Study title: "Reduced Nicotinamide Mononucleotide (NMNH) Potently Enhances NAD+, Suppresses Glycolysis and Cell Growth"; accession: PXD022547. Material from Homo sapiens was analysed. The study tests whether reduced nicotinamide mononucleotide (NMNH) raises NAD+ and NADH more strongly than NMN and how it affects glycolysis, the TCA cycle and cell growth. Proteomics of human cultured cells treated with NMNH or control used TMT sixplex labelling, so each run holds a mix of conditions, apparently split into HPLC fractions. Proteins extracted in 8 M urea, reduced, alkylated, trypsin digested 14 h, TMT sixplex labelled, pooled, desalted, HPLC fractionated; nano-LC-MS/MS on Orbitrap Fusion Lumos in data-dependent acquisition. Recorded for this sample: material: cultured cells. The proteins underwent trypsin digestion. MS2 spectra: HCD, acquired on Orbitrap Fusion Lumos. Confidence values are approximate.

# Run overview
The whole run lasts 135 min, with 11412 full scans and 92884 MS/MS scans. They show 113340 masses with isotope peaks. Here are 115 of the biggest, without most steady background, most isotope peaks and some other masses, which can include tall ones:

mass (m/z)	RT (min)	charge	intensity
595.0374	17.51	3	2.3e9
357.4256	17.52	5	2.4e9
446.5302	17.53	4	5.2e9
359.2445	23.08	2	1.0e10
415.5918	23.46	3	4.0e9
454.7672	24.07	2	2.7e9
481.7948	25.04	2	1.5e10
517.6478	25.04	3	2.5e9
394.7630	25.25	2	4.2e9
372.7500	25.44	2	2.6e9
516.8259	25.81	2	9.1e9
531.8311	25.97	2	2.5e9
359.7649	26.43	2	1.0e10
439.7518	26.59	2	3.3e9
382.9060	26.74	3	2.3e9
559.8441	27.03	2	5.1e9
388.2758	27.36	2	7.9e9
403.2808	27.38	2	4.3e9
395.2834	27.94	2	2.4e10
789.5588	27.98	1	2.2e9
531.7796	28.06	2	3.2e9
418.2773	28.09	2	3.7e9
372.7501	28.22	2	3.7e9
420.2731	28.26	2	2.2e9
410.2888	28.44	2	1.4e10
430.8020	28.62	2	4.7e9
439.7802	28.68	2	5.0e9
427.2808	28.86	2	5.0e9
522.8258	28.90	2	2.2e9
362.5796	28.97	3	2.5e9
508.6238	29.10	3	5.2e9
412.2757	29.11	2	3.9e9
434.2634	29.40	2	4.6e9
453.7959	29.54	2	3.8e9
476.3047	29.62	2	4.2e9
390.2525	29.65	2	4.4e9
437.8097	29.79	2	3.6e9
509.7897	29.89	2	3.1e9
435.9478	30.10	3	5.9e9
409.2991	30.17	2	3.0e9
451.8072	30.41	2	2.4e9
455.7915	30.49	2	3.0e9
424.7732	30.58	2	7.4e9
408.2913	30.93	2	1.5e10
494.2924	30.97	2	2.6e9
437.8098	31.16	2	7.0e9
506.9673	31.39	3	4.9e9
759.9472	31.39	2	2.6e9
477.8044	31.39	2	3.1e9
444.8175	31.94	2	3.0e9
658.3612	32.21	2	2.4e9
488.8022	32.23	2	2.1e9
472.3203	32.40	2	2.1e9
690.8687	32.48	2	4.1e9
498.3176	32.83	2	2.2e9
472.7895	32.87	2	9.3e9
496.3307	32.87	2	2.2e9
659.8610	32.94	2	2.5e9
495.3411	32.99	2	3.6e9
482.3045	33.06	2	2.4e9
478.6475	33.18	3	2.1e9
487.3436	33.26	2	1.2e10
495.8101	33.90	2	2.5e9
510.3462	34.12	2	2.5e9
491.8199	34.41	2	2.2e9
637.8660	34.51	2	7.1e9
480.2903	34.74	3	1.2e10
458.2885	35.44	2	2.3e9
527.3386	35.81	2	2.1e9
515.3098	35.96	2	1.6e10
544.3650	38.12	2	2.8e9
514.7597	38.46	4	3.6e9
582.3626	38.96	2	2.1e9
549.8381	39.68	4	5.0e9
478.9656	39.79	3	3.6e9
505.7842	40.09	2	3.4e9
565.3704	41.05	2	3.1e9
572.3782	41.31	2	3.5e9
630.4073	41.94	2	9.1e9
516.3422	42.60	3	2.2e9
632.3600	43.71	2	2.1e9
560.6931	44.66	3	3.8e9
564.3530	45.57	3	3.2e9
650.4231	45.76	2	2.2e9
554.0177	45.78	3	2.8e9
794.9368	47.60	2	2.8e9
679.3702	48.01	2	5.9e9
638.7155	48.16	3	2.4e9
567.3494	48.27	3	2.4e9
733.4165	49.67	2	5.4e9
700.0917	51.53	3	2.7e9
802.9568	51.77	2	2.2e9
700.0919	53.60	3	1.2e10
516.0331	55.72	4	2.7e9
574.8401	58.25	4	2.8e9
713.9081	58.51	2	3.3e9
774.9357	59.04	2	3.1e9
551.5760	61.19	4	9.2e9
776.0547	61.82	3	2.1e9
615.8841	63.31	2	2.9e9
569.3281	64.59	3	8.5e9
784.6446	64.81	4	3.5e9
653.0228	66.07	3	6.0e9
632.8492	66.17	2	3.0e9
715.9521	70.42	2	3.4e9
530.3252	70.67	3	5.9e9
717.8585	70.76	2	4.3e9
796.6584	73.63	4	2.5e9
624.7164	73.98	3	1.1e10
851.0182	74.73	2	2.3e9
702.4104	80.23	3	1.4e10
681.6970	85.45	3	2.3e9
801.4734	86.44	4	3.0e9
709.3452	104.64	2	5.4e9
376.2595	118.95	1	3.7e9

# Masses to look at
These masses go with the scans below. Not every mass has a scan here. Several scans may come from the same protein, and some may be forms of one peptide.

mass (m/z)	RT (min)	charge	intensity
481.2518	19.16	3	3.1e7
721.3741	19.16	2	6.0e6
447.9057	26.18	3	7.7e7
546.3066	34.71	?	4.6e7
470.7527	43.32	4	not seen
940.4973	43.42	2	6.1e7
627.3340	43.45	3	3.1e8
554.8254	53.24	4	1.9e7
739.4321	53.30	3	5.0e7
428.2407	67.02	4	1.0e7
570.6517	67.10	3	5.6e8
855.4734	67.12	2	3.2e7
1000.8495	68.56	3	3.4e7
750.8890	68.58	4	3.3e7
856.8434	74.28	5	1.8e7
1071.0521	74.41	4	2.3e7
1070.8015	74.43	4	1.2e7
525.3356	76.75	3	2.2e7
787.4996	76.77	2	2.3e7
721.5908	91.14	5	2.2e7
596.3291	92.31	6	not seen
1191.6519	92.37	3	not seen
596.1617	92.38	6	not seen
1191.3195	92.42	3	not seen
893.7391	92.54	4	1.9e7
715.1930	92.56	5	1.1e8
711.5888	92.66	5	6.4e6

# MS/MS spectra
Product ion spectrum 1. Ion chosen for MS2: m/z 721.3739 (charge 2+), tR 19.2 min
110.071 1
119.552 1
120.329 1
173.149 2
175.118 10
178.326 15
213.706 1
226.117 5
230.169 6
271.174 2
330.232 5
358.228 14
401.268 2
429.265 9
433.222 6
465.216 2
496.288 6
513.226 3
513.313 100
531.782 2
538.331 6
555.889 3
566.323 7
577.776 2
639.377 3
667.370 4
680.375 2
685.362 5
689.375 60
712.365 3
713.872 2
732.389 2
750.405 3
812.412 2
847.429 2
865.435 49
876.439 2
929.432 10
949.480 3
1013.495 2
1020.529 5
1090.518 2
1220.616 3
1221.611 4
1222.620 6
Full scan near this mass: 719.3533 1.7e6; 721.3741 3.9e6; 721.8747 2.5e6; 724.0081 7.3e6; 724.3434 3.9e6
Best candidate: [TMT6plex]-QAHTM[Oxidation]DPQLR [0.99]
Fragment ions: imm(H) 110.07 | y1 175.12 | int(PQ) 226.12 | intact tag 230.17 | y2-NH3 271.17 | a1 330.23 | b1 358.23 | a2 401.27 | b2 429.27 | b6++ 465.22 | y4-NH3 496.29 | y4 513.31 | a3 538.33 | b3 566.32 | b8++ 577.78 | a4 639.38 | b4 667.37 | prec-CH4SO++ 689.38 | prec-H2O++ 712.37 | b5-CH4SO 750.41 | b6-CH4SO 865.44 | b6 929.43 | y8-CH4SO 949.48

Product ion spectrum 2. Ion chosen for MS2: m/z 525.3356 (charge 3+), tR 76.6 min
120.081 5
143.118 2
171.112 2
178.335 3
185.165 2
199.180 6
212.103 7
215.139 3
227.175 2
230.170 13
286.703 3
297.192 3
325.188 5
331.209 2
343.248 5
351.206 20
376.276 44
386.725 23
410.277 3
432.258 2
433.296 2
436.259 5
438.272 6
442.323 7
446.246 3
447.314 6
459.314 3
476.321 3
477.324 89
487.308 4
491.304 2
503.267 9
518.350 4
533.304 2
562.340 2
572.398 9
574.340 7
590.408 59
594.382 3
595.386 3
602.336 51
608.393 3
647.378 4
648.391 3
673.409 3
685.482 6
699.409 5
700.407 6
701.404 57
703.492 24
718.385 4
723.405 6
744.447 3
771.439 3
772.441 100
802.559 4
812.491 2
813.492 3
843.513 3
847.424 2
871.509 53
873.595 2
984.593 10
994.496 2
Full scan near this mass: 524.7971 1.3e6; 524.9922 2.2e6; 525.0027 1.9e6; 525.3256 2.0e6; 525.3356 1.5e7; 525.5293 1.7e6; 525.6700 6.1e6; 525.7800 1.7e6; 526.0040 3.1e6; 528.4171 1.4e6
Best candidate: [TMT6plex]-SEGVVAVLLTK[TMT6plex] [0.99]
Fragment ions: int(VA-CO) 143.12 | int(VA) 171.11 | int(LL-CO) 199.18 | int(LT) 215.14 | int(LL) 227.18 | intact tag 230.17 | y3-H2O++ 286.70 | y4-H2O++ 343.25 | y1 376.28 | b2 446.25 | y2-H2O 459.31 | y2 477.32 | b3 503.27 | y3-H2O 572.40 | a4 574.34 | y3 590.41 | b4 602.34 | a5 673.41 | y4-H2O 685.48 | b5 701.40 | y4 703.49 | a6 744.45 | b6 772.44 | y5 802.56 | a7 843.51 | b7 871.51 | y6 873.60 | b8 984.59

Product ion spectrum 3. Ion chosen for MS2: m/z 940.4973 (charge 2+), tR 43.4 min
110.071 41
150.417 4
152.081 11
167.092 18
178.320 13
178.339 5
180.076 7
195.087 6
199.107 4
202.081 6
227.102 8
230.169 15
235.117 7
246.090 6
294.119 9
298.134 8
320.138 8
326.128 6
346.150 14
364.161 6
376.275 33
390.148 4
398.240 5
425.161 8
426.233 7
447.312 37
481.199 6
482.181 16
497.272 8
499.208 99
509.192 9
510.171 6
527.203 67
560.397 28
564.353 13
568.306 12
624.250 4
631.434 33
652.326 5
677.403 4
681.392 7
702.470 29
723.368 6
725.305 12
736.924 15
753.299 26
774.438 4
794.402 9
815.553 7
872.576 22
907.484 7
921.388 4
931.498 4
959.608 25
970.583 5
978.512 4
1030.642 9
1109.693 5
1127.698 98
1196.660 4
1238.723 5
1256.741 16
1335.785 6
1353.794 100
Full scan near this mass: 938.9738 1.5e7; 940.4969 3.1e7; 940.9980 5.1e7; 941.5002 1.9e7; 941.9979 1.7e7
Best candidate: SNMGHPEPASGLAALAK[TMT6plex] [0.99]
Fragment ions: imm(H) 110.07 | int(GH-CO) 167.09 | int(GH) 195.09 | int(PE-CO) 199.11 | b2 202.08 | int(PE) 227.10 | intact tag 230.17 | int(HP) 235.12 | int(NM) 246.09 | int(MGH) 326.13 | int(HPE-H2O) 346.15 | int(HPE) 364.16 | y1 376.28 | b4 390.15 | int(PASGL) 426.23 | y2 447.31 | int(PASGLA) 497.27 | a5 499.21 | b5-H2O 509.19 | b5-NH3 510.17 | b5 527.20 | y3 560.40 | y10++ 564.35 | b6 624.25 | y4 631.43 | y12++ 677.40 | y5 702.47 | a7 725.31 | y13-H2O++ 736.92 | b7 753.30 | y14++ 774.44 | y6 815.55 | y7 872.58 | b9 921.39 | prec-H2O++ 931.50 | y8 959.61 | y9 1030.64 | y10-H2O 1109.69 | y10 1127.70 | y11-H2O 1238.72 | y11 1256.74 | y12-H2O 1335.79 | y12 1353.79

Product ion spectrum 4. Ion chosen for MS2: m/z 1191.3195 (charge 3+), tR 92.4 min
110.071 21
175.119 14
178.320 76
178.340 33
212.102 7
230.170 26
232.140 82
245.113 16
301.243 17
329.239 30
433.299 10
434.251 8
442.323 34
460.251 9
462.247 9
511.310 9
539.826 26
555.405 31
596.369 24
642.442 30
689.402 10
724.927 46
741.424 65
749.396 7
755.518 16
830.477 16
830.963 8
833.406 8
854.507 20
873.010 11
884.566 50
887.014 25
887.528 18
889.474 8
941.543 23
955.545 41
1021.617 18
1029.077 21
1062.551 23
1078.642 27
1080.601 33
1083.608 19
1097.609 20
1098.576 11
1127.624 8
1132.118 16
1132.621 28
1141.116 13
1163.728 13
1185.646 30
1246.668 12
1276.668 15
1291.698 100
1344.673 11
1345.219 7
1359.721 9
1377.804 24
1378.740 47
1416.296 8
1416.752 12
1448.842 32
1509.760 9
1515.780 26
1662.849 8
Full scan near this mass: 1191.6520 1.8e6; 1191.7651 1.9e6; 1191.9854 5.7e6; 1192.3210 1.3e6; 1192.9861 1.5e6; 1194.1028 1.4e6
Best candidate: [TMT6plex]-VLLSLEHGLWAPNLHFHSPNPEIPALLDGR [0.99]
Fragment ions: imm(H) 110.07 | y1 175.12 | int(PN) 212.10 | intact tag 230.17 | y2 232.14 | a1 301.24 | b1 329.24 | b2 442.32 | y4 460.25 | int(PNLH) 462.25 | b7++ 511.31 | b8++ 539.83 | b3 555.41 | b9++ 596.37 | b4 642.44 | b10++ 689.40 | b11++ 724.93 | y7 741.42 | y14-H2O++ 749.40 | b5 755.52 | b13++ 830.48 | y8 854.51 | b6 884.57 | b14++ 887.01 | b15++ 955.55 | b7 1021.62 | b16++ 1029.08 | y19++ 1062.55 | b8 1078.64 | y10 1080.60 | b17++ 1097.61 | b18-H2O++ 1132.12 | b18-NH3++ 1132.62 | b18++ 1141.12 | prec-NH3+++ 1185.65 | b20++ 1246.67 | y12 1291.70 | y24++ 1344.67 | b22++ 1359.72 | b10 1377.80 | y13 1378.74 | b11 1448.84 | y14 1515.78 | y15 1662.85

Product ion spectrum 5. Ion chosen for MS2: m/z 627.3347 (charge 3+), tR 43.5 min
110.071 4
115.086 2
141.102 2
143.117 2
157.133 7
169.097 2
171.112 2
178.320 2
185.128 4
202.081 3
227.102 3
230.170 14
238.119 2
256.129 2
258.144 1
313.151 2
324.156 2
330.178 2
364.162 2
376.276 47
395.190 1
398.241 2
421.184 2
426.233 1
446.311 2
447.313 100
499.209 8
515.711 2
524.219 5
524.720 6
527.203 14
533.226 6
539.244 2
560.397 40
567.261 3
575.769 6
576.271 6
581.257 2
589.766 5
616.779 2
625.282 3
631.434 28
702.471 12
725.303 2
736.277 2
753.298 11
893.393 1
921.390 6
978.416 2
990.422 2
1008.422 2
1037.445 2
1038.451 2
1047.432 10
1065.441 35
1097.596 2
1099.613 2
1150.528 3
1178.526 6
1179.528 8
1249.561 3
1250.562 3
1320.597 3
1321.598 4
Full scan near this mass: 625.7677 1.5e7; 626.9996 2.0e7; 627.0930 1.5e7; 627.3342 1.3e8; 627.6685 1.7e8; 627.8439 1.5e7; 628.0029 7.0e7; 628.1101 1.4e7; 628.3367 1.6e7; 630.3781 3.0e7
The same neutral mass as scan 3, at another charge and at about the same time. Recurring here: that scan's b5, b7, b9, y1, y2, y3, y4 and y5.
Best candidate: SNMGHPEPASGLAALAK[TMT6plex] [0.99]
Fragment ions: imm(H) 110.07 | int(PA-CO) 141.10 | int(GL-CO) 143.12 | int(LA-CO) 157.13 | int(PA) 169.10 | int(GL) 171.11 | int(LA) 185.13 | b2 202.08 | int(PE) 227.10 | intact tag 230.17 | int(PAS-H2O) 238.12 | int(PAS) 256.13 | int(SGL) 258.14 | int(PASG) 313.15 | int(PEP) 324.16 | int(HPE) 364.16 | y1 376.28 | int(PEPA) 395.19 | int(GHPE) 421.18 | int(PASGL) 426.23 | y2 447.31 | a5 499.21 | b11-H2O++ 524.22 | b11-H2O++ isotope 524.72 | b5 527.20 | b11++ 533.23 | int(PEPASG) 539.24 | y3 560.40 | b12-NH3++ 581.26 | b12++ 589.77 | b13++ 625.28 | y4 631.43 | y5 702.47 | a7 725.30 | b7-NH3 736.28 | b7 753.30 | a9 893.39 | b9 921.39 | b10 1008.42 | a11 1037.45 | a11 isotope 1038.45 | b11-H2O 1047.43 | b11 1065.44 | a12 1150.53 | b12 1178.53 | b12 isotope 1179.53 | b13 1249.56 | b13 isotope 1250.56 | b14 1320.60 | b14 isotope 1321.60

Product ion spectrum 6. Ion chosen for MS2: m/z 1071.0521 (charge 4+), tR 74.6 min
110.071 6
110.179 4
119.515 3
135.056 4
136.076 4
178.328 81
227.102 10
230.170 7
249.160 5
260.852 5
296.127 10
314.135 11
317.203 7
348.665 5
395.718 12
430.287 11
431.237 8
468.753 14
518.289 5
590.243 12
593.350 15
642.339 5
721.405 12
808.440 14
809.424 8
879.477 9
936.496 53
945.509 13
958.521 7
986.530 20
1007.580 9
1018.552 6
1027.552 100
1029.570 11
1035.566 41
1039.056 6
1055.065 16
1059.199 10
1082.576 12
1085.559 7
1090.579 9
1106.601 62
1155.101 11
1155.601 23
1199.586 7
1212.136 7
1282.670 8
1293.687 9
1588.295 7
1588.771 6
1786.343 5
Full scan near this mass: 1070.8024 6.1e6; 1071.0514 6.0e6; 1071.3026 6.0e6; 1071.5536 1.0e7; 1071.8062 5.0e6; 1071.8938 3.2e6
Best candidate: [TMT6plex]-SLYQSAGVAPESFEYIEAHGTGTK[TMT6plex]VGDPQELNGITR picked at isotope +1 [0.90]
Fragment ions: imm(H) 110.07 | imm(Y) 136.08 | int(PE) 227.10 | intact tag 230.17 | int(PES) 314.14 | b1 317.20 | b2 430.29 | int(PESFE) 590.24 | b3 593.35 | b4 721.41 | b5 808.44 | b6 879.48 | b7 936.50 | y17++ 986.53 | b8-NH3 1018.55 | y9 1027.55 | b8 1035.57 | y18++ 1055.07 | y19++ 1090.58 | b9 1106.60 | y20++ 1155.10 | y20++ isotope 1155.60 | y11 1199.59

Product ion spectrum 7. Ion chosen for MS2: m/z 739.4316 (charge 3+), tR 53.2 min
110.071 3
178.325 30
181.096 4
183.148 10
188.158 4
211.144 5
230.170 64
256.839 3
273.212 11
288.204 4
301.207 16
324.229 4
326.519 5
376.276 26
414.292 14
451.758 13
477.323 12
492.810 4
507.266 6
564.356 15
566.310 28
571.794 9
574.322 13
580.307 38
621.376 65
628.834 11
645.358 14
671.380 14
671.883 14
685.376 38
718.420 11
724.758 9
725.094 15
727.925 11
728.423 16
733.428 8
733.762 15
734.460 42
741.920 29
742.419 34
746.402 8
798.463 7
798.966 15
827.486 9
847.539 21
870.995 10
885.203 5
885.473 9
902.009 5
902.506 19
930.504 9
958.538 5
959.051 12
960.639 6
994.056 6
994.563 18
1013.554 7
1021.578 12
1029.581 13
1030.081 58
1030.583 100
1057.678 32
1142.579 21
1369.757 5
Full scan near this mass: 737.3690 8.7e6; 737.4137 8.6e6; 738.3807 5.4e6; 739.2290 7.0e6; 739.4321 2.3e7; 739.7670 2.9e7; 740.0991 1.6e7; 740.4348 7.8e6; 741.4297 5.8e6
Best candidate: [TMT6plex]-ALC[Carbamidomethyl]ATRQEPLLIGSTK[TMT6plex] [0.99]
Fragment ions: int(PL-CO) 183.15 | int(PL) 211.14 | intact tag 230.17 | a1 273.21 | b1 301.21 | int(PLL) 324.23 | y1 376.28 | b2 414.29 | b6++ 451.76 | y2 477.32 | y3 564.36 | b8-NH3++ 571.79 | b3 574.32 | b8++ 580.31 | y4 621.38 | b9++ 628.83 | b4 645.36 | b10++ 685.38 | prec-H2O+++ 733.43 | prec-NH3+++ 733.76 | y5 734.46 | b11++ 741.92 | b11++ isotope 742.42 | b5 746.40 | b12++ 798.46 | y6 847.54 | b6-NH3 885.47 | y14++ 902.01 | b6 902.51 | y15++ 958.54 | y7 960.64 | y8 1057.68 | b8-NH3 1142.58 | b10 1369.76

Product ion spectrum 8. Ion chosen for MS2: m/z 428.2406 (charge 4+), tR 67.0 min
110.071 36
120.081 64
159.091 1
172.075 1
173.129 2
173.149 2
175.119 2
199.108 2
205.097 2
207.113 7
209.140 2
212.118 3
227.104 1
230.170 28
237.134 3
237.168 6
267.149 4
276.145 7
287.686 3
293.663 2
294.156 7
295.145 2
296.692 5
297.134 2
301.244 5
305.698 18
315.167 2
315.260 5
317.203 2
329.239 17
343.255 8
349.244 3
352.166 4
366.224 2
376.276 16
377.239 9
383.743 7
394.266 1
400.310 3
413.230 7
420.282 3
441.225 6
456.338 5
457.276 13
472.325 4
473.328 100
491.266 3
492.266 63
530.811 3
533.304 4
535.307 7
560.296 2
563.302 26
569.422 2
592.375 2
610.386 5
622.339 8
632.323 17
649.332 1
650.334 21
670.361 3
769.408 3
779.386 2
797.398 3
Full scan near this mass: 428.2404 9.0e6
Best candidate: [TMT6plex]-FDASFFGVHPK[TMT6plex] [0.99]
Fragment ions: imm(H) 110.07 | imm(F) 120.08 | int(FG) 205.10 | int(VH-CO) 209.14 | intact tag 230.17 | int(VH) 237.13 | y2++ 237.17 | int(FF-CO) 267.15 | int(GVH) 294.16 | int(FF) 295.15 | y3++ 305.70 | a1 349.24 | int(FFG) 352.17 | y1 376.28 | b1 377.24 | y5++ 383.74 | int(FGVH) 441.23 | y6++ 457.28 | y2 473.33 | b2 492.27 | y7++ 530.81 | a3 535.31 | b3 563.30 | y3-H2O 592.38 | y3 610.39 | a4 622.34 | b4-H2O 632.32 | b4 650.33 | a5 769.41 | b5-H2O 779.39 | b5 797.40

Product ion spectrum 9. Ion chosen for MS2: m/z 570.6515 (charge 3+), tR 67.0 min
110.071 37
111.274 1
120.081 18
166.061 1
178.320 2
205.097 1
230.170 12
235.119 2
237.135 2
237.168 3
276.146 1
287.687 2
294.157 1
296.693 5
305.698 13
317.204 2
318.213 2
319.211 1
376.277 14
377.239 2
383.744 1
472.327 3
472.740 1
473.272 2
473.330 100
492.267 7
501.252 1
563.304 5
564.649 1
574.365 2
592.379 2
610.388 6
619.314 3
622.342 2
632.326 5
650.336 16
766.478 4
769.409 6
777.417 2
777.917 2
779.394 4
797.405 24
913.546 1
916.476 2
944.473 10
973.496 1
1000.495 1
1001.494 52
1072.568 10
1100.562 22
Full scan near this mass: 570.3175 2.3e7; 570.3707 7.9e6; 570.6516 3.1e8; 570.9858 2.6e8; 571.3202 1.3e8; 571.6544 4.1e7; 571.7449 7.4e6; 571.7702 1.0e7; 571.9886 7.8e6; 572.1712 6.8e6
Same neutral mass as scan 8, at another charge and at about the same time. Shared peaks include scan 8's b4, b5, y1, y2, y2++, y3, y3++ and y5++.
Best candidate: [TMT6plex]-FDASFFGVHPK[TMT6plex] [0.99]
Fragment ions: imm(H) 110.07 | imm(F) 120.08 | int(FG) 205.10 | intact tag 230.17 | int(HP) 235.12 | int(VH) 237.14 | y2++ 237.17 | int(GVH) 294.16 | y3++ 305.70 | y1 376.28 | b1 377.24 | y5++ 383.74 | y2 473.33 | b2 492.27 | b3 563.30 | prec-H2O+++ 564.65 | y3-H2O 592.38 | y3 610.39 | b9++ 619.31 | a4 622.34 | b4-H2O 632.33 | b4 650.34 | y5 766.48 | a5 769.41 | b5-H2O 779.39 | b5 797.41 | y6 913.55 | a6 916.48 | b6 944.47 | a7 973.50 | b7 1001.49 | a8 1072.57 | b8 1100.56

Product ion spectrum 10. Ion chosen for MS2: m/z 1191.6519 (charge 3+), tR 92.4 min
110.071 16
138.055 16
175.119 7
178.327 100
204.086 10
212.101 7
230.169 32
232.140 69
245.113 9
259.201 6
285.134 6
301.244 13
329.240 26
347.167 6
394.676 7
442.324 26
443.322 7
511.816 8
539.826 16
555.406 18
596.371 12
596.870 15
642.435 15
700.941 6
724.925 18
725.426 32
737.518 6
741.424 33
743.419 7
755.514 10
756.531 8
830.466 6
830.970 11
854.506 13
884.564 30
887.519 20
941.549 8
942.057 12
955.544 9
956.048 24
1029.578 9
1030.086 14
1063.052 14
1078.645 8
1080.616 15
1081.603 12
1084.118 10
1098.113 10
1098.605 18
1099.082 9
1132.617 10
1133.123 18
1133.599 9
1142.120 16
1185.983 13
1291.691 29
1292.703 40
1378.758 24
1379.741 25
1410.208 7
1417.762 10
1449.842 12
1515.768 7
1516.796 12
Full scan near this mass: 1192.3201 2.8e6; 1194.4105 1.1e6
Best candidate: [TMT6plex]-VLLSLEHGLWAPNLHFHSPNPEIPALLDGR picked at isotope +1 [0.85]; alternatively [TMT6plex]-VLLSLEHGLWAPN[Deamidated]LHFHSPNPEIPALLDGR [0.15]
A deamidated peptide is hard to tell from a heavier isotope of the unmodified one.
Fragment ions for the first candidate: imm(H) 110.07 | y1 175.12 | int(PN) 212.10 | intact tag 230.17 | y2 232.14 | int(HF) 285.13 | a1 301.24 | b1 329.24 | y3 347.17 | b2 442.32 | b8++ 539.83 | b3 555.41 | b9++ 596.37 | b9++ isotope 596.87 | b4 642.44 | b11++ 724.93 | b11++ isotope 725.43 | b5-H2O 737.52 | y7 741.42 | b5 755.51 | b13++ 830.47 | b13++ isotope 830.97 | y8 854.51 | b6 884.56 | b15++ 955.54 | b15++ isotope 956.05 | b8 1078.65 | y10 1080.62 | b18-NH3++ 1132.62 | b18-NH3++ isotope 1133.12 | y12 1291.69 | y12 isotope 1292.70 | y14 1515.77

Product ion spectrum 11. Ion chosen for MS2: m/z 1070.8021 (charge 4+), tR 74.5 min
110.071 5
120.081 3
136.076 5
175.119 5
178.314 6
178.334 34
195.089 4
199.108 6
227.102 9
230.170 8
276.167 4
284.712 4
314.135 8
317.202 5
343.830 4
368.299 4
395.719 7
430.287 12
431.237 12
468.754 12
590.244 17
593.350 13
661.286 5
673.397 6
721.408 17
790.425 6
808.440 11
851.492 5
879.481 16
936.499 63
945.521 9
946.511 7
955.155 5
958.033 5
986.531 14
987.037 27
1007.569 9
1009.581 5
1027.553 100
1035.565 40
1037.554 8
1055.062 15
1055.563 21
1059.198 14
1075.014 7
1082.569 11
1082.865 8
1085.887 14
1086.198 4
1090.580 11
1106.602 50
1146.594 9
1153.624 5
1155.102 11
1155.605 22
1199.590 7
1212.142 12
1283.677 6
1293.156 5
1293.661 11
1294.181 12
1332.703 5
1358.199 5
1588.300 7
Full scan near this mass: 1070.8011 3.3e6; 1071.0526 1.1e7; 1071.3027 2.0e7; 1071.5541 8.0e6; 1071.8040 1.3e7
Best candidate: [TMT6plex]-SLYQSAGVAPESFEYIEAHGTGTK[TMT6plex]VGDPQELNGITR [0.99]
Fragment ions: imm(H) 110.07 | imm(F) 120.08 | imm(Y) 136.08 | y1 175.12 | int(HG) 195.09 | int(PE-CO) 199.11 | int(PE) 227.10 | intact tag 230.17 | y2 276.17 | int(PES) 314.14 | b1 317.20 | b2 430.29 | int(PESFE) 590.24 | b3 593.35 | y6 673.40 | b4 721.41 | b5-H2O 790.43 | b5 808.44 | b6 879.48 | b7 936.50 | y16++ 958.03 | y17++ 986.53 | y17++ isotope 987.04 | a8 1007.57 | y9 1027.55 | b8 1035.57 | y18++ 1055.06 | y18++ isotope 1055.56 | y19++ 1090.58 | b9 1106.60 | y20-NH3++ 1146.59 | y20++ 1155.10 | y20++ isotope 1155.61 | y11 1199.59 | b11 1332.70

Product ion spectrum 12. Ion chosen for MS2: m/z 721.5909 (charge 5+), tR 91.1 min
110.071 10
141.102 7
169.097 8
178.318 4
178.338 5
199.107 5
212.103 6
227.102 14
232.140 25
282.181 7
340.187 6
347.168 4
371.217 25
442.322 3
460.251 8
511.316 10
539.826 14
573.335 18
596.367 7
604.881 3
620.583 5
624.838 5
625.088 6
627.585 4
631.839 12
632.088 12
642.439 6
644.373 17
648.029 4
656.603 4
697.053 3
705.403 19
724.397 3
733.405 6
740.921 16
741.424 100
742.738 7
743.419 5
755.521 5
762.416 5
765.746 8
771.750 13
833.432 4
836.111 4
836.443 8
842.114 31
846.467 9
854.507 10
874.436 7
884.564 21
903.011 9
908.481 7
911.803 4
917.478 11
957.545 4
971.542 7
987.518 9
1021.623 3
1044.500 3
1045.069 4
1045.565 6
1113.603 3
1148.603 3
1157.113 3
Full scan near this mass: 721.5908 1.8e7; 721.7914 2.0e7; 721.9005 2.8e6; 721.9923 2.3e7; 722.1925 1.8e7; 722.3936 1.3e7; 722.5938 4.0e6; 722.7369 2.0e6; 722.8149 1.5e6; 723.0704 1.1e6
Relative to scan 4, this peptide measures about 31.98 Da heavier. Shared peaks include scan 4's b7, b7++, b8++, b9++, y2, y4, y7 and y8. Moved by the same mass, divided by the ion's charge: scan 4's b10++ to 705.40, b11++ to 740.92, b13++ to 846.47, b14++ to 903.01, b15++ to 971.54.
Best candidate: [TMT6plex]-VLLSLEHGLW[Dioxidation]APNLHFHSPNPEIPALLDGR [0.90]
Fragment ions: imm(H) 110.07 | int(AP-CO) 141.10 | int(AP) 169.10 | int(PE-CO) 199.11 | int(PN) 212.10 | int(PE) 227.10 | y2 232.14 | int(IPA) 282.18 | int(PEI) 340.19 | y3 347.17 | y7++ 371.22 | b2 442.32 | y4 460.25 | b7++ 511.32 | b8++ 539.83 | y5 573.34 | b9++ 596.37 | b4 642.44 | y6 644.37 | b15+++ 648.03 | b16+++ 697.05 | b10++ 705.40 | y7-NH3 724.40 | b11++ 740.92 | y7 741.42 | b17+++ 742.74 | b5 755.52 | b18+++ 771.75 | b20+++ 842.11 | b13++ 846.47 | y8 854.51 | b6 884.56 | b14++ 903.01 | b22+++ 917.48 | b15++ 971.54 | b24+++ 987.52 | b7 1021.62 | b16++ 1045.07 | b16++ isotope 1045.57 | b17++ 1113.60 | b18-NH3++ 1148.60 | b18++ 1157.11

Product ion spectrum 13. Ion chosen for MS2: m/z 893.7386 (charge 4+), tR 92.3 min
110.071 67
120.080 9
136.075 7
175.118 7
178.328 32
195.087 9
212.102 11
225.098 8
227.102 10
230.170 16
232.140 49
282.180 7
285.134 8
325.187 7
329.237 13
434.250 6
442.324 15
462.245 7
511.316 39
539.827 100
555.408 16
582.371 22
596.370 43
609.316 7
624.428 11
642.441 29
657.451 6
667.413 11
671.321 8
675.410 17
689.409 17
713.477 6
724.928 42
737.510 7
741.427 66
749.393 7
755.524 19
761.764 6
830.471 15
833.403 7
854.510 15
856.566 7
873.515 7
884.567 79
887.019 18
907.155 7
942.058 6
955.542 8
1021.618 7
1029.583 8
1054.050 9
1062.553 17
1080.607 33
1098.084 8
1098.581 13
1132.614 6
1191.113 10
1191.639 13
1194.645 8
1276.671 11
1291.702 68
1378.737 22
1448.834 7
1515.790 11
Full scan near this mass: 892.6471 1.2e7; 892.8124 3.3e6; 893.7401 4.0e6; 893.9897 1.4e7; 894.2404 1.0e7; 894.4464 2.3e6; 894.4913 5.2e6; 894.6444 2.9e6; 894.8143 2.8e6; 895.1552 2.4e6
The same neutral mass as scan 4, at another charge and at about the same time. Recurring here: scan 4's y2, y7, y8, y10, y12, y13, y14 and y19++.
Best candidate: [TMT6plex]-VLLSLEHGLWAPNLHFHSPNPEIPALLDGR [0.99]
Fragment ions: imm(H) 110.07 | imm(F) 120.08 | y1 175.12 | int(HG) 195.09 | int(PN) 212.10 | int(HS) 225.10 | int(PE) 227.10 | intact tag 230.17 | y2 232.14 | int(IPA) 282.18 | int(HF) 285.13 | int(PNL) 325.19 | b1 329.24 | b2 442.32 | int(PNLH) 462.25 | b7++ 511.32 | b8++ 539.83 | b3 555.41 | b9++ 596.37 | int(PNLHF) 609.32 | b4-H2O 624.43 | b4 642.44 | b10++ 689.41 | b11++ 724.93 | b5-H2O 737.51 | y7 741.43 | y14-H2O++ 749.39 | b5 755.52 | b13++ 830.47 | y8 854.51 | a6 856.57 | b6 884.57 | b14++ 887.02 | b15++ 955.54 | b7 1021.62 | y19-NH3++ 1054.05 | y19++ 1062.55 | y10 1080.61 | y20++ 1098.08 | y20++ isotope 1098.58 | b18-NH3++ 1132.61 | y21++ 1191.11 | y11 1194.65 | y12 1291.70 | y13 1378.74 | b11 1448.83 | y14 1515.79

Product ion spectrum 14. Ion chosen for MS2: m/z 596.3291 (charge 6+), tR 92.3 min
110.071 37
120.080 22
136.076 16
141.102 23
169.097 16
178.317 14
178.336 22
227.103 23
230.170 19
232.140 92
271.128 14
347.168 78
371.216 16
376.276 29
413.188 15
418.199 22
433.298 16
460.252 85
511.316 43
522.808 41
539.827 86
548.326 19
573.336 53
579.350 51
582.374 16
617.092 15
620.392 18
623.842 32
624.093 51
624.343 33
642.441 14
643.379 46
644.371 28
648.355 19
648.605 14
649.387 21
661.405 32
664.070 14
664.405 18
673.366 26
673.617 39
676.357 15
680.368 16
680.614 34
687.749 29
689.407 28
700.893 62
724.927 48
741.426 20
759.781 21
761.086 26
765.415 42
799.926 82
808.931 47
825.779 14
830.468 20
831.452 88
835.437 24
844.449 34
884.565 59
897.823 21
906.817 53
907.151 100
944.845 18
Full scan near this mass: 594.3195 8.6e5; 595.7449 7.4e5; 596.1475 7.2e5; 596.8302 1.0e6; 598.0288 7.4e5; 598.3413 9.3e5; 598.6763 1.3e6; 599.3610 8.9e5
Best candidate: [TMT6plex]-VLLSLEHGLWAPNLHFHSPNPEIPALLDGR picked at isotope +1 [0.99]
Fragment ions: imm(H) 110.07 | imm(F) 120.08 | int(AP-CO) 141.10 | int(AP) 169.10 | int(PE) 227.10 | intact tag 230.17 | y2 232.14 | y3 347.17 | y7++ 371.22 | y4 460.25 | b7++ 511.32 | b8++ 539.83 | y5 573.34 | b4 642.44 | y6 644.37 | y18+++ 676.36 | b10++ 689.41 | b11++ 724.93 | y7 741.43 | b18+++ 761.09 | b13++ 830.47 | b20+++ 831.45 | b6 884.57 | b22+++ 906.82 | b22+++ isotope 907.15

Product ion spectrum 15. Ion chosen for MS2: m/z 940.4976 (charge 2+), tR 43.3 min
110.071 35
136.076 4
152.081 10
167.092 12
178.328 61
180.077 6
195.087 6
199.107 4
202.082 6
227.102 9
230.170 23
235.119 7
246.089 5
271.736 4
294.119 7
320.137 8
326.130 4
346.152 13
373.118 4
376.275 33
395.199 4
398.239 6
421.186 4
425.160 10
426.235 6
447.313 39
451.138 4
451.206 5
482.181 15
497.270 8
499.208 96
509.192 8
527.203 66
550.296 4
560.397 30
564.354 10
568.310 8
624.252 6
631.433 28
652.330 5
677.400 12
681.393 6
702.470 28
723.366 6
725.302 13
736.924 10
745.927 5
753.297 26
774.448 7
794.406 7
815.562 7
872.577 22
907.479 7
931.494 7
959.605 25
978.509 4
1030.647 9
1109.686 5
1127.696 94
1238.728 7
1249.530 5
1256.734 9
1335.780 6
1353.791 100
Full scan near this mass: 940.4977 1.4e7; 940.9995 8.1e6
Same precursor as scan 3 and at about the same time. The peaks in common include scan 3's y7, y8, y9, y10, y10++, y11, y12 and y12++.
Best candidate: SNMGHPEPASGLAALAK[TMT6plex] [0.99]
Fragment ions: imm(H) 110.07 | int(GH-CO) 167.09 | int(GH) 195.09 | int(PE-CO) 199.11 | b2 202.08 | int(PE) 227.10 | intact tag 230.17 | int(HP) 235.12 | int(NM) 246.09 | int(MGH) 326.13 | b4-NH3 373.12 | y1 376.28 | int(GHPE) 421.19 | int(PASGL) 426.24 | y2 447.31 | int(PASGLA) 497.27 | a5 499.21 | b5-H2O 509.19 | b5 527.20 | y3 560.40 | y10++ 564.35 | b6 624.25 | y4 631.43 | y12++ 677.40 | y5 702.47 | a7 725.30 | y13-H2O++ 736.92 | y13++ 745.93 | b7 753.30 | y6 815.56 | y7 872.58 | prec-H2O++ 931.49 | y8 959.61 | y9 1030.65 | y10-H2O 1109.69 | y10 1127.70 | y11-H2O 1238.73 | y11 1256.73 | y12-H2O 1335.78 | y12 1353.79

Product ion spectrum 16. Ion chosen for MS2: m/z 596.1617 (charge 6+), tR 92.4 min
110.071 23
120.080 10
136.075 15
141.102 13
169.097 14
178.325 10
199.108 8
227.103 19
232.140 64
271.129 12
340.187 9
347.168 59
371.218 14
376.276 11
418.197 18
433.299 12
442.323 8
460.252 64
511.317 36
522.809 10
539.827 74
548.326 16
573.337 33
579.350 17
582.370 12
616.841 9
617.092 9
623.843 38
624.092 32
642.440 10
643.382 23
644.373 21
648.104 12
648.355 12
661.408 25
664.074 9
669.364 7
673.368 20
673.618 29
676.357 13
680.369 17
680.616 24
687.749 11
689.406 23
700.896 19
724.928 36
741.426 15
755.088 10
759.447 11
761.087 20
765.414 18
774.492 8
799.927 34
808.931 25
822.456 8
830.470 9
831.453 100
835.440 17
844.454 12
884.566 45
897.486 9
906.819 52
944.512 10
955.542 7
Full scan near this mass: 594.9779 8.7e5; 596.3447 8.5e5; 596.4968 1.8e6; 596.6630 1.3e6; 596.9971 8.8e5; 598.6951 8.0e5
The same neutral mass as scan 13, in a different charge state and at about the same time. Shared peaks include that scan's b7++, b8++, b10++, b11++, b13++, b15++, y2 and y7.
Best candidate: [TMT6plex]-VLLSLEHGLWAPNLHFHSPNPEIPALLDGR [0.99]
Fragment ions: imm(H) 110.07 | imm(F) 120.08 | int(AP-CO) 141.10 | int(AP) 169.10 | int(PE-CO) 199.11 | int(PE) 227.10 | y2 232.14 | int(PEI) 340.19 | y3 347.17 | y7++ 371.22 | b2 442.32 | y4 460.25 | b7++ 511.32 | b8++ 539.83 | y5 573.34 | b4 642.44 | y6 644.37 | y18+++ 676.36 | b10++ 689.41 | b11++ 724.93 | y7 741.43 | b18+++ 761.09 | b13++ 830.47 | b20+++ 831.45 | b6 884.57 | b22+++ 906.82 | b23+++ 944.51 | b15++ 955.54

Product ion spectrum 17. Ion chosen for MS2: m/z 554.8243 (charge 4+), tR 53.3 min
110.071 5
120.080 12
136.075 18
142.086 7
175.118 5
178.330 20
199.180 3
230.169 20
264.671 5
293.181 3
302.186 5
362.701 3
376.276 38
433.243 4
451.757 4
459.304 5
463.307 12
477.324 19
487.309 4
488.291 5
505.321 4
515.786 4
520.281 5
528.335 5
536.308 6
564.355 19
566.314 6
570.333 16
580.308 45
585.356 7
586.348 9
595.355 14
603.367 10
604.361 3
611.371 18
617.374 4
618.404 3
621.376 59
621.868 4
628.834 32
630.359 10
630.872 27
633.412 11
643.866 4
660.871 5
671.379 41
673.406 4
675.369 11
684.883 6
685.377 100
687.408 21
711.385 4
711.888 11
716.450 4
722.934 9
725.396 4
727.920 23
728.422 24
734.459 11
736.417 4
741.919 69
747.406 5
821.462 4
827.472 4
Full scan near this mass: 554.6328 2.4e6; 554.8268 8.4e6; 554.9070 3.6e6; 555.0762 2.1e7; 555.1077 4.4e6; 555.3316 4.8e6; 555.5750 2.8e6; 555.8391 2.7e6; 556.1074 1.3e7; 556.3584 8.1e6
Same neutral mass as scan 7, at another charge and at about the same time. Shared peaks include that scan's b9++, b10++, b11++, y1, y2, y3, y4 and y5.
Best candidate: [TMT6plex]-ALC[Carbamidomethyl]ATRQEPLLIGSTK[TMT6plex] [0.99]
Fragment ions: intact tag 230.17 | y4-H2O++ 302.19 | y1 376.28 | b6++ 451.76 | y2 477.32 | b7++ 515.79 | y3 564.36 | b8++ 580.31 | y9-NH3++ 585.36 | y4-H2O 603.37 | y4 621.38 | b9++ 628.83 | b10++ 685.38 | y5-H2O 716.45 | y5 734.46 | b11++ 741.92

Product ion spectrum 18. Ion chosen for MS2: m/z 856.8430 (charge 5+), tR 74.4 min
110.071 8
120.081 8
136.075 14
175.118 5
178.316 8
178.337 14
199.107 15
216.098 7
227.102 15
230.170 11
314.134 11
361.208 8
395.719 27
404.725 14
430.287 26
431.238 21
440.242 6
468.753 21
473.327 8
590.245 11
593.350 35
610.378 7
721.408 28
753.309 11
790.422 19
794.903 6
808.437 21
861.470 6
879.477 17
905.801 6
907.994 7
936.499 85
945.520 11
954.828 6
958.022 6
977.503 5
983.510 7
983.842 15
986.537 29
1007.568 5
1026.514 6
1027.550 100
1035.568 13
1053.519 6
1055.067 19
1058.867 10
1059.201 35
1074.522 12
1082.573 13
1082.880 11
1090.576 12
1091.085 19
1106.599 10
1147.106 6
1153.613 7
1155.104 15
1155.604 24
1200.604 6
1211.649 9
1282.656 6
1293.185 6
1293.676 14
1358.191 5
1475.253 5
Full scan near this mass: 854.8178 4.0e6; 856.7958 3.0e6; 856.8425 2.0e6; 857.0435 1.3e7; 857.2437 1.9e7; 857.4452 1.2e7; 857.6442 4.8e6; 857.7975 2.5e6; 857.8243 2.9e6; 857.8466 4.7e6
The same neutral mass as scan 11, in a different charge state and at about the same time. The peaks in common include that scan's b9, y1, y9, y16++, y17++, y18++, y19++ and y20++.
Best candidate: [TMT6plex]-SLYQSAGVAPESFEYIEAHGTGTK[TMT6plex]VGDPQELNGITR [0.99]
Fragment ions: imm(H) 110.07 | imm(F) 120.08 | imm(Y) 136.08 | y1 175.12 | int(PE-CO) 199.11 | int(QS) 216.10 | int(PE) 227.10 | intact tag 230.17 | int(PES) 314.13 | b2 430.29 | int(PESFE) 590.25 | b3 593.35 | b4 721.41 | int(PESFEY) 753.31 | b5-H2O 790.42 | b5 808.44 | b6-H2O 861.47 | b6 879.48 | b7 936.50 | y16++ 958.02 | y25+++ 983.51 | y25+++ isotope 983.84 | y17++ 986.54 | a8 1007.57 | y26+++ 1026.51 | y9 1027.55 | b8 1035.57 | y18++ 1055.07 | y27+++ 1058.87 | y27+++ isotope 1059.20 | y19++ 1090.58 | y19++ isotope 1091.09 | b9 1106.60 | y20++ 1155.10 | y20++ isotope 1155.60 | y21++ 1211.65 | y22++ 1293.19 | y22++ isotope 1293.68

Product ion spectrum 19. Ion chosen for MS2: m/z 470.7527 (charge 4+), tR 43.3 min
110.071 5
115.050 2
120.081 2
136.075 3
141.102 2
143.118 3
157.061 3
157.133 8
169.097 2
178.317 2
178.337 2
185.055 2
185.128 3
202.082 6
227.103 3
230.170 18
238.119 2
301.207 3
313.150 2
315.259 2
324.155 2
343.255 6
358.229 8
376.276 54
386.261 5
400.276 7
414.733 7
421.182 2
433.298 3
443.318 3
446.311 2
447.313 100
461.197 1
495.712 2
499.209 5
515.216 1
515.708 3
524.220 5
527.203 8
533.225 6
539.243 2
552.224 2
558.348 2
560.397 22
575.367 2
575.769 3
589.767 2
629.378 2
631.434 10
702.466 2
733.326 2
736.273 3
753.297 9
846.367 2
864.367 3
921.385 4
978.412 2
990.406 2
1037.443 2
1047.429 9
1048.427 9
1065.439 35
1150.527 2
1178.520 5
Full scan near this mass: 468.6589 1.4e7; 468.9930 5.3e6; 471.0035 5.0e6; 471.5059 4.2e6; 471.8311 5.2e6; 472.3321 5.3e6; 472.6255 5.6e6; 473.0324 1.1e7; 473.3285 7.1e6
The same neutral mass as scan 5, in a different charge state and at about the same time. Recurring here: scan 5's b11++, b12, b12++, y1, y2, y3, y4 and y5.
Best candidate: SNMGHPEPASGLAALAK[TMT6plex] [0.99]
Fragment ions: imm(H) 110.07 | int(PA-CO) 141.10 | int(LA-CO) 157.13 | int(PA) 169.10 | b2-NH3 185.06 | int(LA) 185.13 | b2 202.08 | int(PE) 227.10 | intact tag 230.17 | int(PASG) 313.15 | int(PEP) 324.16 | y1 376.28 | int(GHPE) 421.18 | y2 447.31 | b9++ 461.20 | b10-H2O++ 495.71 | a5 499.21 | b11-H2O++ 524.22 | b5 527.20 | b11++ 533.23 | int(PEPASG) 539.24 | y3 560.40 | b12++ 589.77 | y4 631.43 | y5 702.47 | b7-NH3 736.27 | b7 753.30 | b9 921.39 | b10-H2O 990.41 | a11 1037.44 | b11-H2O 1047.43 | b11-H2O isotope 1048.43 | b11 1065.44 | a12 1150.53 | b12 1178.52

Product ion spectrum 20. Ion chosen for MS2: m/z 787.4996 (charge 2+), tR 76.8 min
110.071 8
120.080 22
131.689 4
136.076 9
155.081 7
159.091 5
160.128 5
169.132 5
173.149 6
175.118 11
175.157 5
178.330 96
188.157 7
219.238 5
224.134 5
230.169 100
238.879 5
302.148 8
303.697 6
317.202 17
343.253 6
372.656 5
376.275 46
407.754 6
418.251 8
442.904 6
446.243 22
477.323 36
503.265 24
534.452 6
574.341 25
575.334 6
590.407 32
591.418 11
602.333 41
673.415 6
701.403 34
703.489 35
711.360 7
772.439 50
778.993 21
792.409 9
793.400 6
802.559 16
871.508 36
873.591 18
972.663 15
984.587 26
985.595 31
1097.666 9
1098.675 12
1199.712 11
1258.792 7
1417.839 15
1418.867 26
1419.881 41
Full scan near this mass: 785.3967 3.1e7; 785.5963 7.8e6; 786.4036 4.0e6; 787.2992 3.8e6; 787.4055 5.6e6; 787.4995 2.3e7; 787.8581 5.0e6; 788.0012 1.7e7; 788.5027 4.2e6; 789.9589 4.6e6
Same neutral mass as scan 2, at another charge and at about the same time. Recurring here: scan 2's b7, b8, y1, y2, y3, y4, y5 and y6.
Best candidate: [TMT6plex]-SEGVVAVLLTK[TMT6plex] [0.99]
Fragment ions: intact tag 230.17 | b1 317.20 | y1 376.28 | a2 418.25 | b2 446.24 | y2 477.32 | b3 503.27 | a4 574.34 | y3 590.41 | b4 602.33 | b5 701.40 | y4 703.49 | b6 772.44 | prec-NH3++ 778.99 | y5 802.56 | b7 871.51 | y6 873.59 | y7 972.66 | b8 984.59 | b8 isotope 985.60 | b9 1097.67

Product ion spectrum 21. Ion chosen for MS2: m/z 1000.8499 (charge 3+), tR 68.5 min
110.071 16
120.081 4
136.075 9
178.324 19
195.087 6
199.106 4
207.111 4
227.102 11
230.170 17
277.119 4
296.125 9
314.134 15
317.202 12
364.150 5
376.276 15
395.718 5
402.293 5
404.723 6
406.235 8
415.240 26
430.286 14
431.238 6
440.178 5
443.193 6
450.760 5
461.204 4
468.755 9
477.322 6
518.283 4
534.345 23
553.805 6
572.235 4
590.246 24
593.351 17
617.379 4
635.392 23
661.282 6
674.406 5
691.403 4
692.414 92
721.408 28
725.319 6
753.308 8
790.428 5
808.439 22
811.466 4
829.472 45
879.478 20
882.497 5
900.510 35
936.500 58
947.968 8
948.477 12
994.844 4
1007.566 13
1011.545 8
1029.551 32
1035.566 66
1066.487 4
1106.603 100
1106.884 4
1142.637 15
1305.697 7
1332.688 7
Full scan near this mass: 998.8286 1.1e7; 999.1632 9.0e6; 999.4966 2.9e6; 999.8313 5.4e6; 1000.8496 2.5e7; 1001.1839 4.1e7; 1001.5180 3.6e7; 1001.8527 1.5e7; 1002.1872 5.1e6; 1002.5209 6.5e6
Relative to scan 18, this peptide measures about 1279.65 Da lighter. Shared peaks include that scan's b2, b3, b4, b5, b6, b7, b8 and b9. Shifted by that mass, divided by the ion's charge: that scan's y18++ to 415.24 (y6++ here), y19++ to 450.76 (y7++ here).
Best candidate: [TMT6plex]-SLYQSAGVAPESFEYIEAHGTGTK[TMT6plex] [0.99]
Fragment ions: imm(H) 110.07 | imm(F) 120.08 | imm(Y) 136.08 | int(HG) 195.09 | int(PE-CO) 199.11 | int(PE) 227.10 | intact tag 230.17 | int(FE) 277.12 | int(PES-H2O) 296.13 | int(PES) 314.13 | b1 317.20 | int(ESF) 364.15 | y1 376.28 | a2 402.29 | y6-H2O++ 406.24 | y6++ 415.24 | b2 430.29 | int(FEY) 440.18 | y7++ 450.76 | int(PESF) 461.20 | y2 477.32 | y3 534.35 | int(PESFE) 590.25 | b3 593.35 | y4-H2O 617.38 | y4 635.39 | y5-H2O 674.41 | y5 692.41 | b4 721.41 | int(PESFEY) 753.31 | b5-H2O 790.43 | b5 808.44 | y6-H2O 811.47 | y6 829.47 | b6 879.48 | y7-H2O 882.50 | y7 900.51 | b7 936.50 | y15++ 947.97 | y15++ isotope 948.48 | prec-H2O+++ 994.84 | a8 1007.57 | y8-H2O 1011.55 | y8 1029.55 | b8 1035.57 | b9 1106.60 | y9 1142.64 | y10 1305.70 | b11 1332.69

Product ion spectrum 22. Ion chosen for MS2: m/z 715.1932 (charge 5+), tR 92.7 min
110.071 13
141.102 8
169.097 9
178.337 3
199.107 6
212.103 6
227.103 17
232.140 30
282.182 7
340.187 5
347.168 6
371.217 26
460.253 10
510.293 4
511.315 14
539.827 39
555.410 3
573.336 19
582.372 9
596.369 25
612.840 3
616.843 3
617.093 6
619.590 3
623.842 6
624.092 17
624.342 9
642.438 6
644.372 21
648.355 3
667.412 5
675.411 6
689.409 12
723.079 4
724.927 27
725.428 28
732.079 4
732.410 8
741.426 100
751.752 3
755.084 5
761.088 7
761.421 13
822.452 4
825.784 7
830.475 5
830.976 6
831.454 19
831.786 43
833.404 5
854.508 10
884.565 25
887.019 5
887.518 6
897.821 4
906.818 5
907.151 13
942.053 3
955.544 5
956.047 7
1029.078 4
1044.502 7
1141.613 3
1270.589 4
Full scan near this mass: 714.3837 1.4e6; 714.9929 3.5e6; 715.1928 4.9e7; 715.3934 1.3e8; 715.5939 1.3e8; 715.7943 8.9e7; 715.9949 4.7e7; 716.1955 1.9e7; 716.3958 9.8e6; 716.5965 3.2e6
The same neutral mass as scan 16, in a different charge state and at about the same time. Shared peaks include that scan's b22+++, y2, y3, y4, y5, y6, y7 and y7++.
Best candidate: [TMT6plex]-VLLSLEHGLWAPNLHFHSPNPEIPALLDGR [0.99]
Fragment ions: imm(H) 110.07 | int(AP-CO) 141.10 | int(AP) 169.10 | int(PE-CO) 199.11 | int(PN) 212.10 | int(PE) 227.10 | y2 232.14 | int(IPA) 282.18 | int(PEI) 340.19 | y3 347.17 | y7++ 371.22 | y4 460.25 | int(PALLD) 510.29 | b7++ 511.32 | b8++ 539.83 | b3 555.41 | y5 573.34 | b9++ 596.37 | b4 642.44 | y6 644.37 | b10++ 689.41 | b11++ 724.93 | b11++ isotope 725.43 | b17+++ 732.08 | b17+++ isotope 732.41 | y7 741.43 | b18+++ 761.09 | b18+++ isotope 761.42 | b13++ 830.48 | b13++ isotope 830.98 | b20+++ 831.45 | b20+++ isotope 831.79 | y8 854.51 | b6 884.57 | b14++ 887.02 | b14++ isotope 887.52 | b22+++ 906.82 | b22+++ isotope 907.15 | b15++ 955.54 | b15++ isotope 956.05 | b16++ 1029.08

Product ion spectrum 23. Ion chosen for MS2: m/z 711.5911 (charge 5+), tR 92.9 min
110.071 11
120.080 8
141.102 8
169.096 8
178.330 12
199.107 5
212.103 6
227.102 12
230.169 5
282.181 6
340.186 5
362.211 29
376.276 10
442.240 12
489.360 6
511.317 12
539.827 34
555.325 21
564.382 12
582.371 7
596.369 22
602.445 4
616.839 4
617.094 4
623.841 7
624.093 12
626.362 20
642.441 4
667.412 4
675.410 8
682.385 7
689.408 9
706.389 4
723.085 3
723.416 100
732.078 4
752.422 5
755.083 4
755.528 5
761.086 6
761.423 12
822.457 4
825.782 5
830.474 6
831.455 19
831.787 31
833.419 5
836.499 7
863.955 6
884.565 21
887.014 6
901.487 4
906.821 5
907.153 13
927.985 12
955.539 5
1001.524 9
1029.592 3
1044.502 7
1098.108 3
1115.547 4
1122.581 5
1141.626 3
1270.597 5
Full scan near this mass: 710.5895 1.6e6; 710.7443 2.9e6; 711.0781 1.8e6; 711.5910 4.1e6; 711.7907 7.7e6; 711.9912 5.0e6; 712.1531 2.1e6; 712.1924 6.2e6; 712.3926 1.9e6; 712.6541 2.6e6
Compared with scan 13, this peptide measures about 18.01 Da lighter. Recurring here: that scan's b6, b7++, b8++, b9++, b10++, b13++, b14++ and b15++. Moved by the same mass: scan 13's y7 to 723.42, y8 to 836.50.
Best candidate: [TMT6plex]-VLLSLEHGLWAPNLHFHSPNPEIPALLD[Dehydrated]GR [0.85]
Fragment ions: imm(H) 110.07 | imm(F) 120.08 | int(AP-CO) 141.10 | int(AP) 169.10 | int(PE-CO) 199.11 | int(PN) 212.10 | int(PE) 227.10 | intact tag 230.17 | int(IPA) 282.18 | int(PEI) 340.19 | y7++ 362.21 | y4 442.24 | b7++ 511.32 | b8++ 539.83 | y5 555.33 | b9++ 596.37 | y6 626.36 | b4 642.44 | b10++ 689.41 | y7-NH3 706.39 | y7 723.42 | b17+++ 732.08 | b5 755.53 | b18+++ 761.09 | b18+++ isotope 761.42 | b13++ 830.47 | b20+++ 831.46 | b20+++ isotope 831.79 | y8 836.50 | b6 884.57 | b14++ 887.01 | b22+++ 906.82 | b22+++ isotope 907.15 | b15++ 955.54

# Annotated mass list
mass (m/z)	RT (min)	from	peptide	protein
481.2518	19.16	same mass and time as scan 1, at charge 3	[TMT6plex]-QAHTM[Oxidation]DPQLR	FASN
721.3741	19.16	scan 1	[TMT6plex]-QAHTM[Oxidation]DPQLR	FASN
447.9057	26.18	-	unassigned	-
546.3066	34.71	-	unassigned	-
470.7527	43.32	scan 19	SNMGHPEPASGLAALAK[TMT6plex]	FASN
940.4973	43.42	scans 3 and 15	SNMGHPEPASGLAALAK[TMT6plex]	FASN
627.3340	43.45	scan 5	SNMGHPEPASGLAALAK[TMT6plex]	FASN
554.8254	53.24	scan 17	[TMT6plex]-ALC[Carbamidomethyl]ATRQEPLLIGSTK[TMT6plex]	FASN
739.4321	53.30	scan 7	[TMT6plex]-ALC[Carbamidomethyl]ATRQEPLLIGSTK[TMT6plex]	FASN
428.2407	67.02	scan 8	[TMT6plex]-FDASFFGVHPK[TMT6plex]	FASN
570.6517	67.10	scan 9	[TMT6plex]-FDASFFGVHPK[TMT6plex]	FASN
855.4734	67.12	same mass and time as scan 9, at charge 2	[TMT6plex]-FDASFFGVHPK[TMT6plex]	FASN
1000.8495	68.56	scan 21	[TMT6plex]-SLYQSAGVAPESFEYIEAHGTGTK[TMT6plex]	FASN
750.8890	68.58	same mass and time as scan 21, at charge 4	[TMT6plex]-SLYQSAGVAPESFEYIEAHGTGTK[TMT6plex]	FASN
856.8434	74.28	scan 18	[TMT6plex]-SLYQSAGVAPESFEYIEAHGTGTK[TMT6plex]VGDPQELNGITR	FASN
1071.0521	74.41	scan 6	[TMT6plex]-SLYQSAGVAPESFEYIEAHGTGTK[TMT6plex]VGDPQELNGITR picked at isotope +1	FASN
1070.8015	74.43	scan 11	[TMT6plex]-SLYQSAGVAPESFEYIEAHGTGTK[TMT6plex]VGDPQELNGITR	FASN
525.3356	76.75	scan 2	[TMT6plex]-SEGVVAVLLTK[TMT6plex]	FASN
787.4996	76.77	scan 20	[TMT6plex]-SEGVVAVLLTK[TMT6plex]	FASN
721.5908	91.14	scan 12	[TMT6plex]-VLLSLEHGLW[Dioxidation]APNLHFHSPNPEIPALLDGR	FASN
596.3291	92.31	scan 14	[TMT6plex]-VLLSLEHGLWAPNLHFHSPNPEIPALLDGR picked at isotope +1	FASN
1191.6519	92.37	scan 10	[TMT6plex]-VLLSLEHGLWAPNLHFHSPNPEIPALLDGR picked at isotope +1	FASN
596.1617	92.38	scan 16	[TMT6plex]-VLLSLEHGLWAPNLHFHSPNPEIPALLDGR	FASN
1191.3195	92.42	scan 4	[TMT6plex]-VLLSLEHGLWAPNLHFHSPNPEIPALLDGR	FASN
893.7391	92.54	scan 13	[TMT6plex]-VLLSLEHGLWAPNLHFHSPNPEIPALLDGR	FASN
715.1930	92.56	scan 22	[TMT6plex]-VLLSLEHGLWAPNLHFHSPNPEIPALLDGR	FASN
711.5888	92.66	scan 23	[TMT6plex]-VLLSLEHGLWAPNLHFHSPNPEIPALLD[Dehydrated]GR	FASN

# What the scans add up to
- Scans 1, 2, 3, 4, 5, 6, 7, 8, 9, 10, 11, 12, 13, 14, 15, 16, 17, 18, 19, 20, 21, 22 and 23: 8 peptides of Fatty acid synthase (FASN, P49327). These scans cover residues 60-80, 225-235 and 275-373 of its 2511 residues.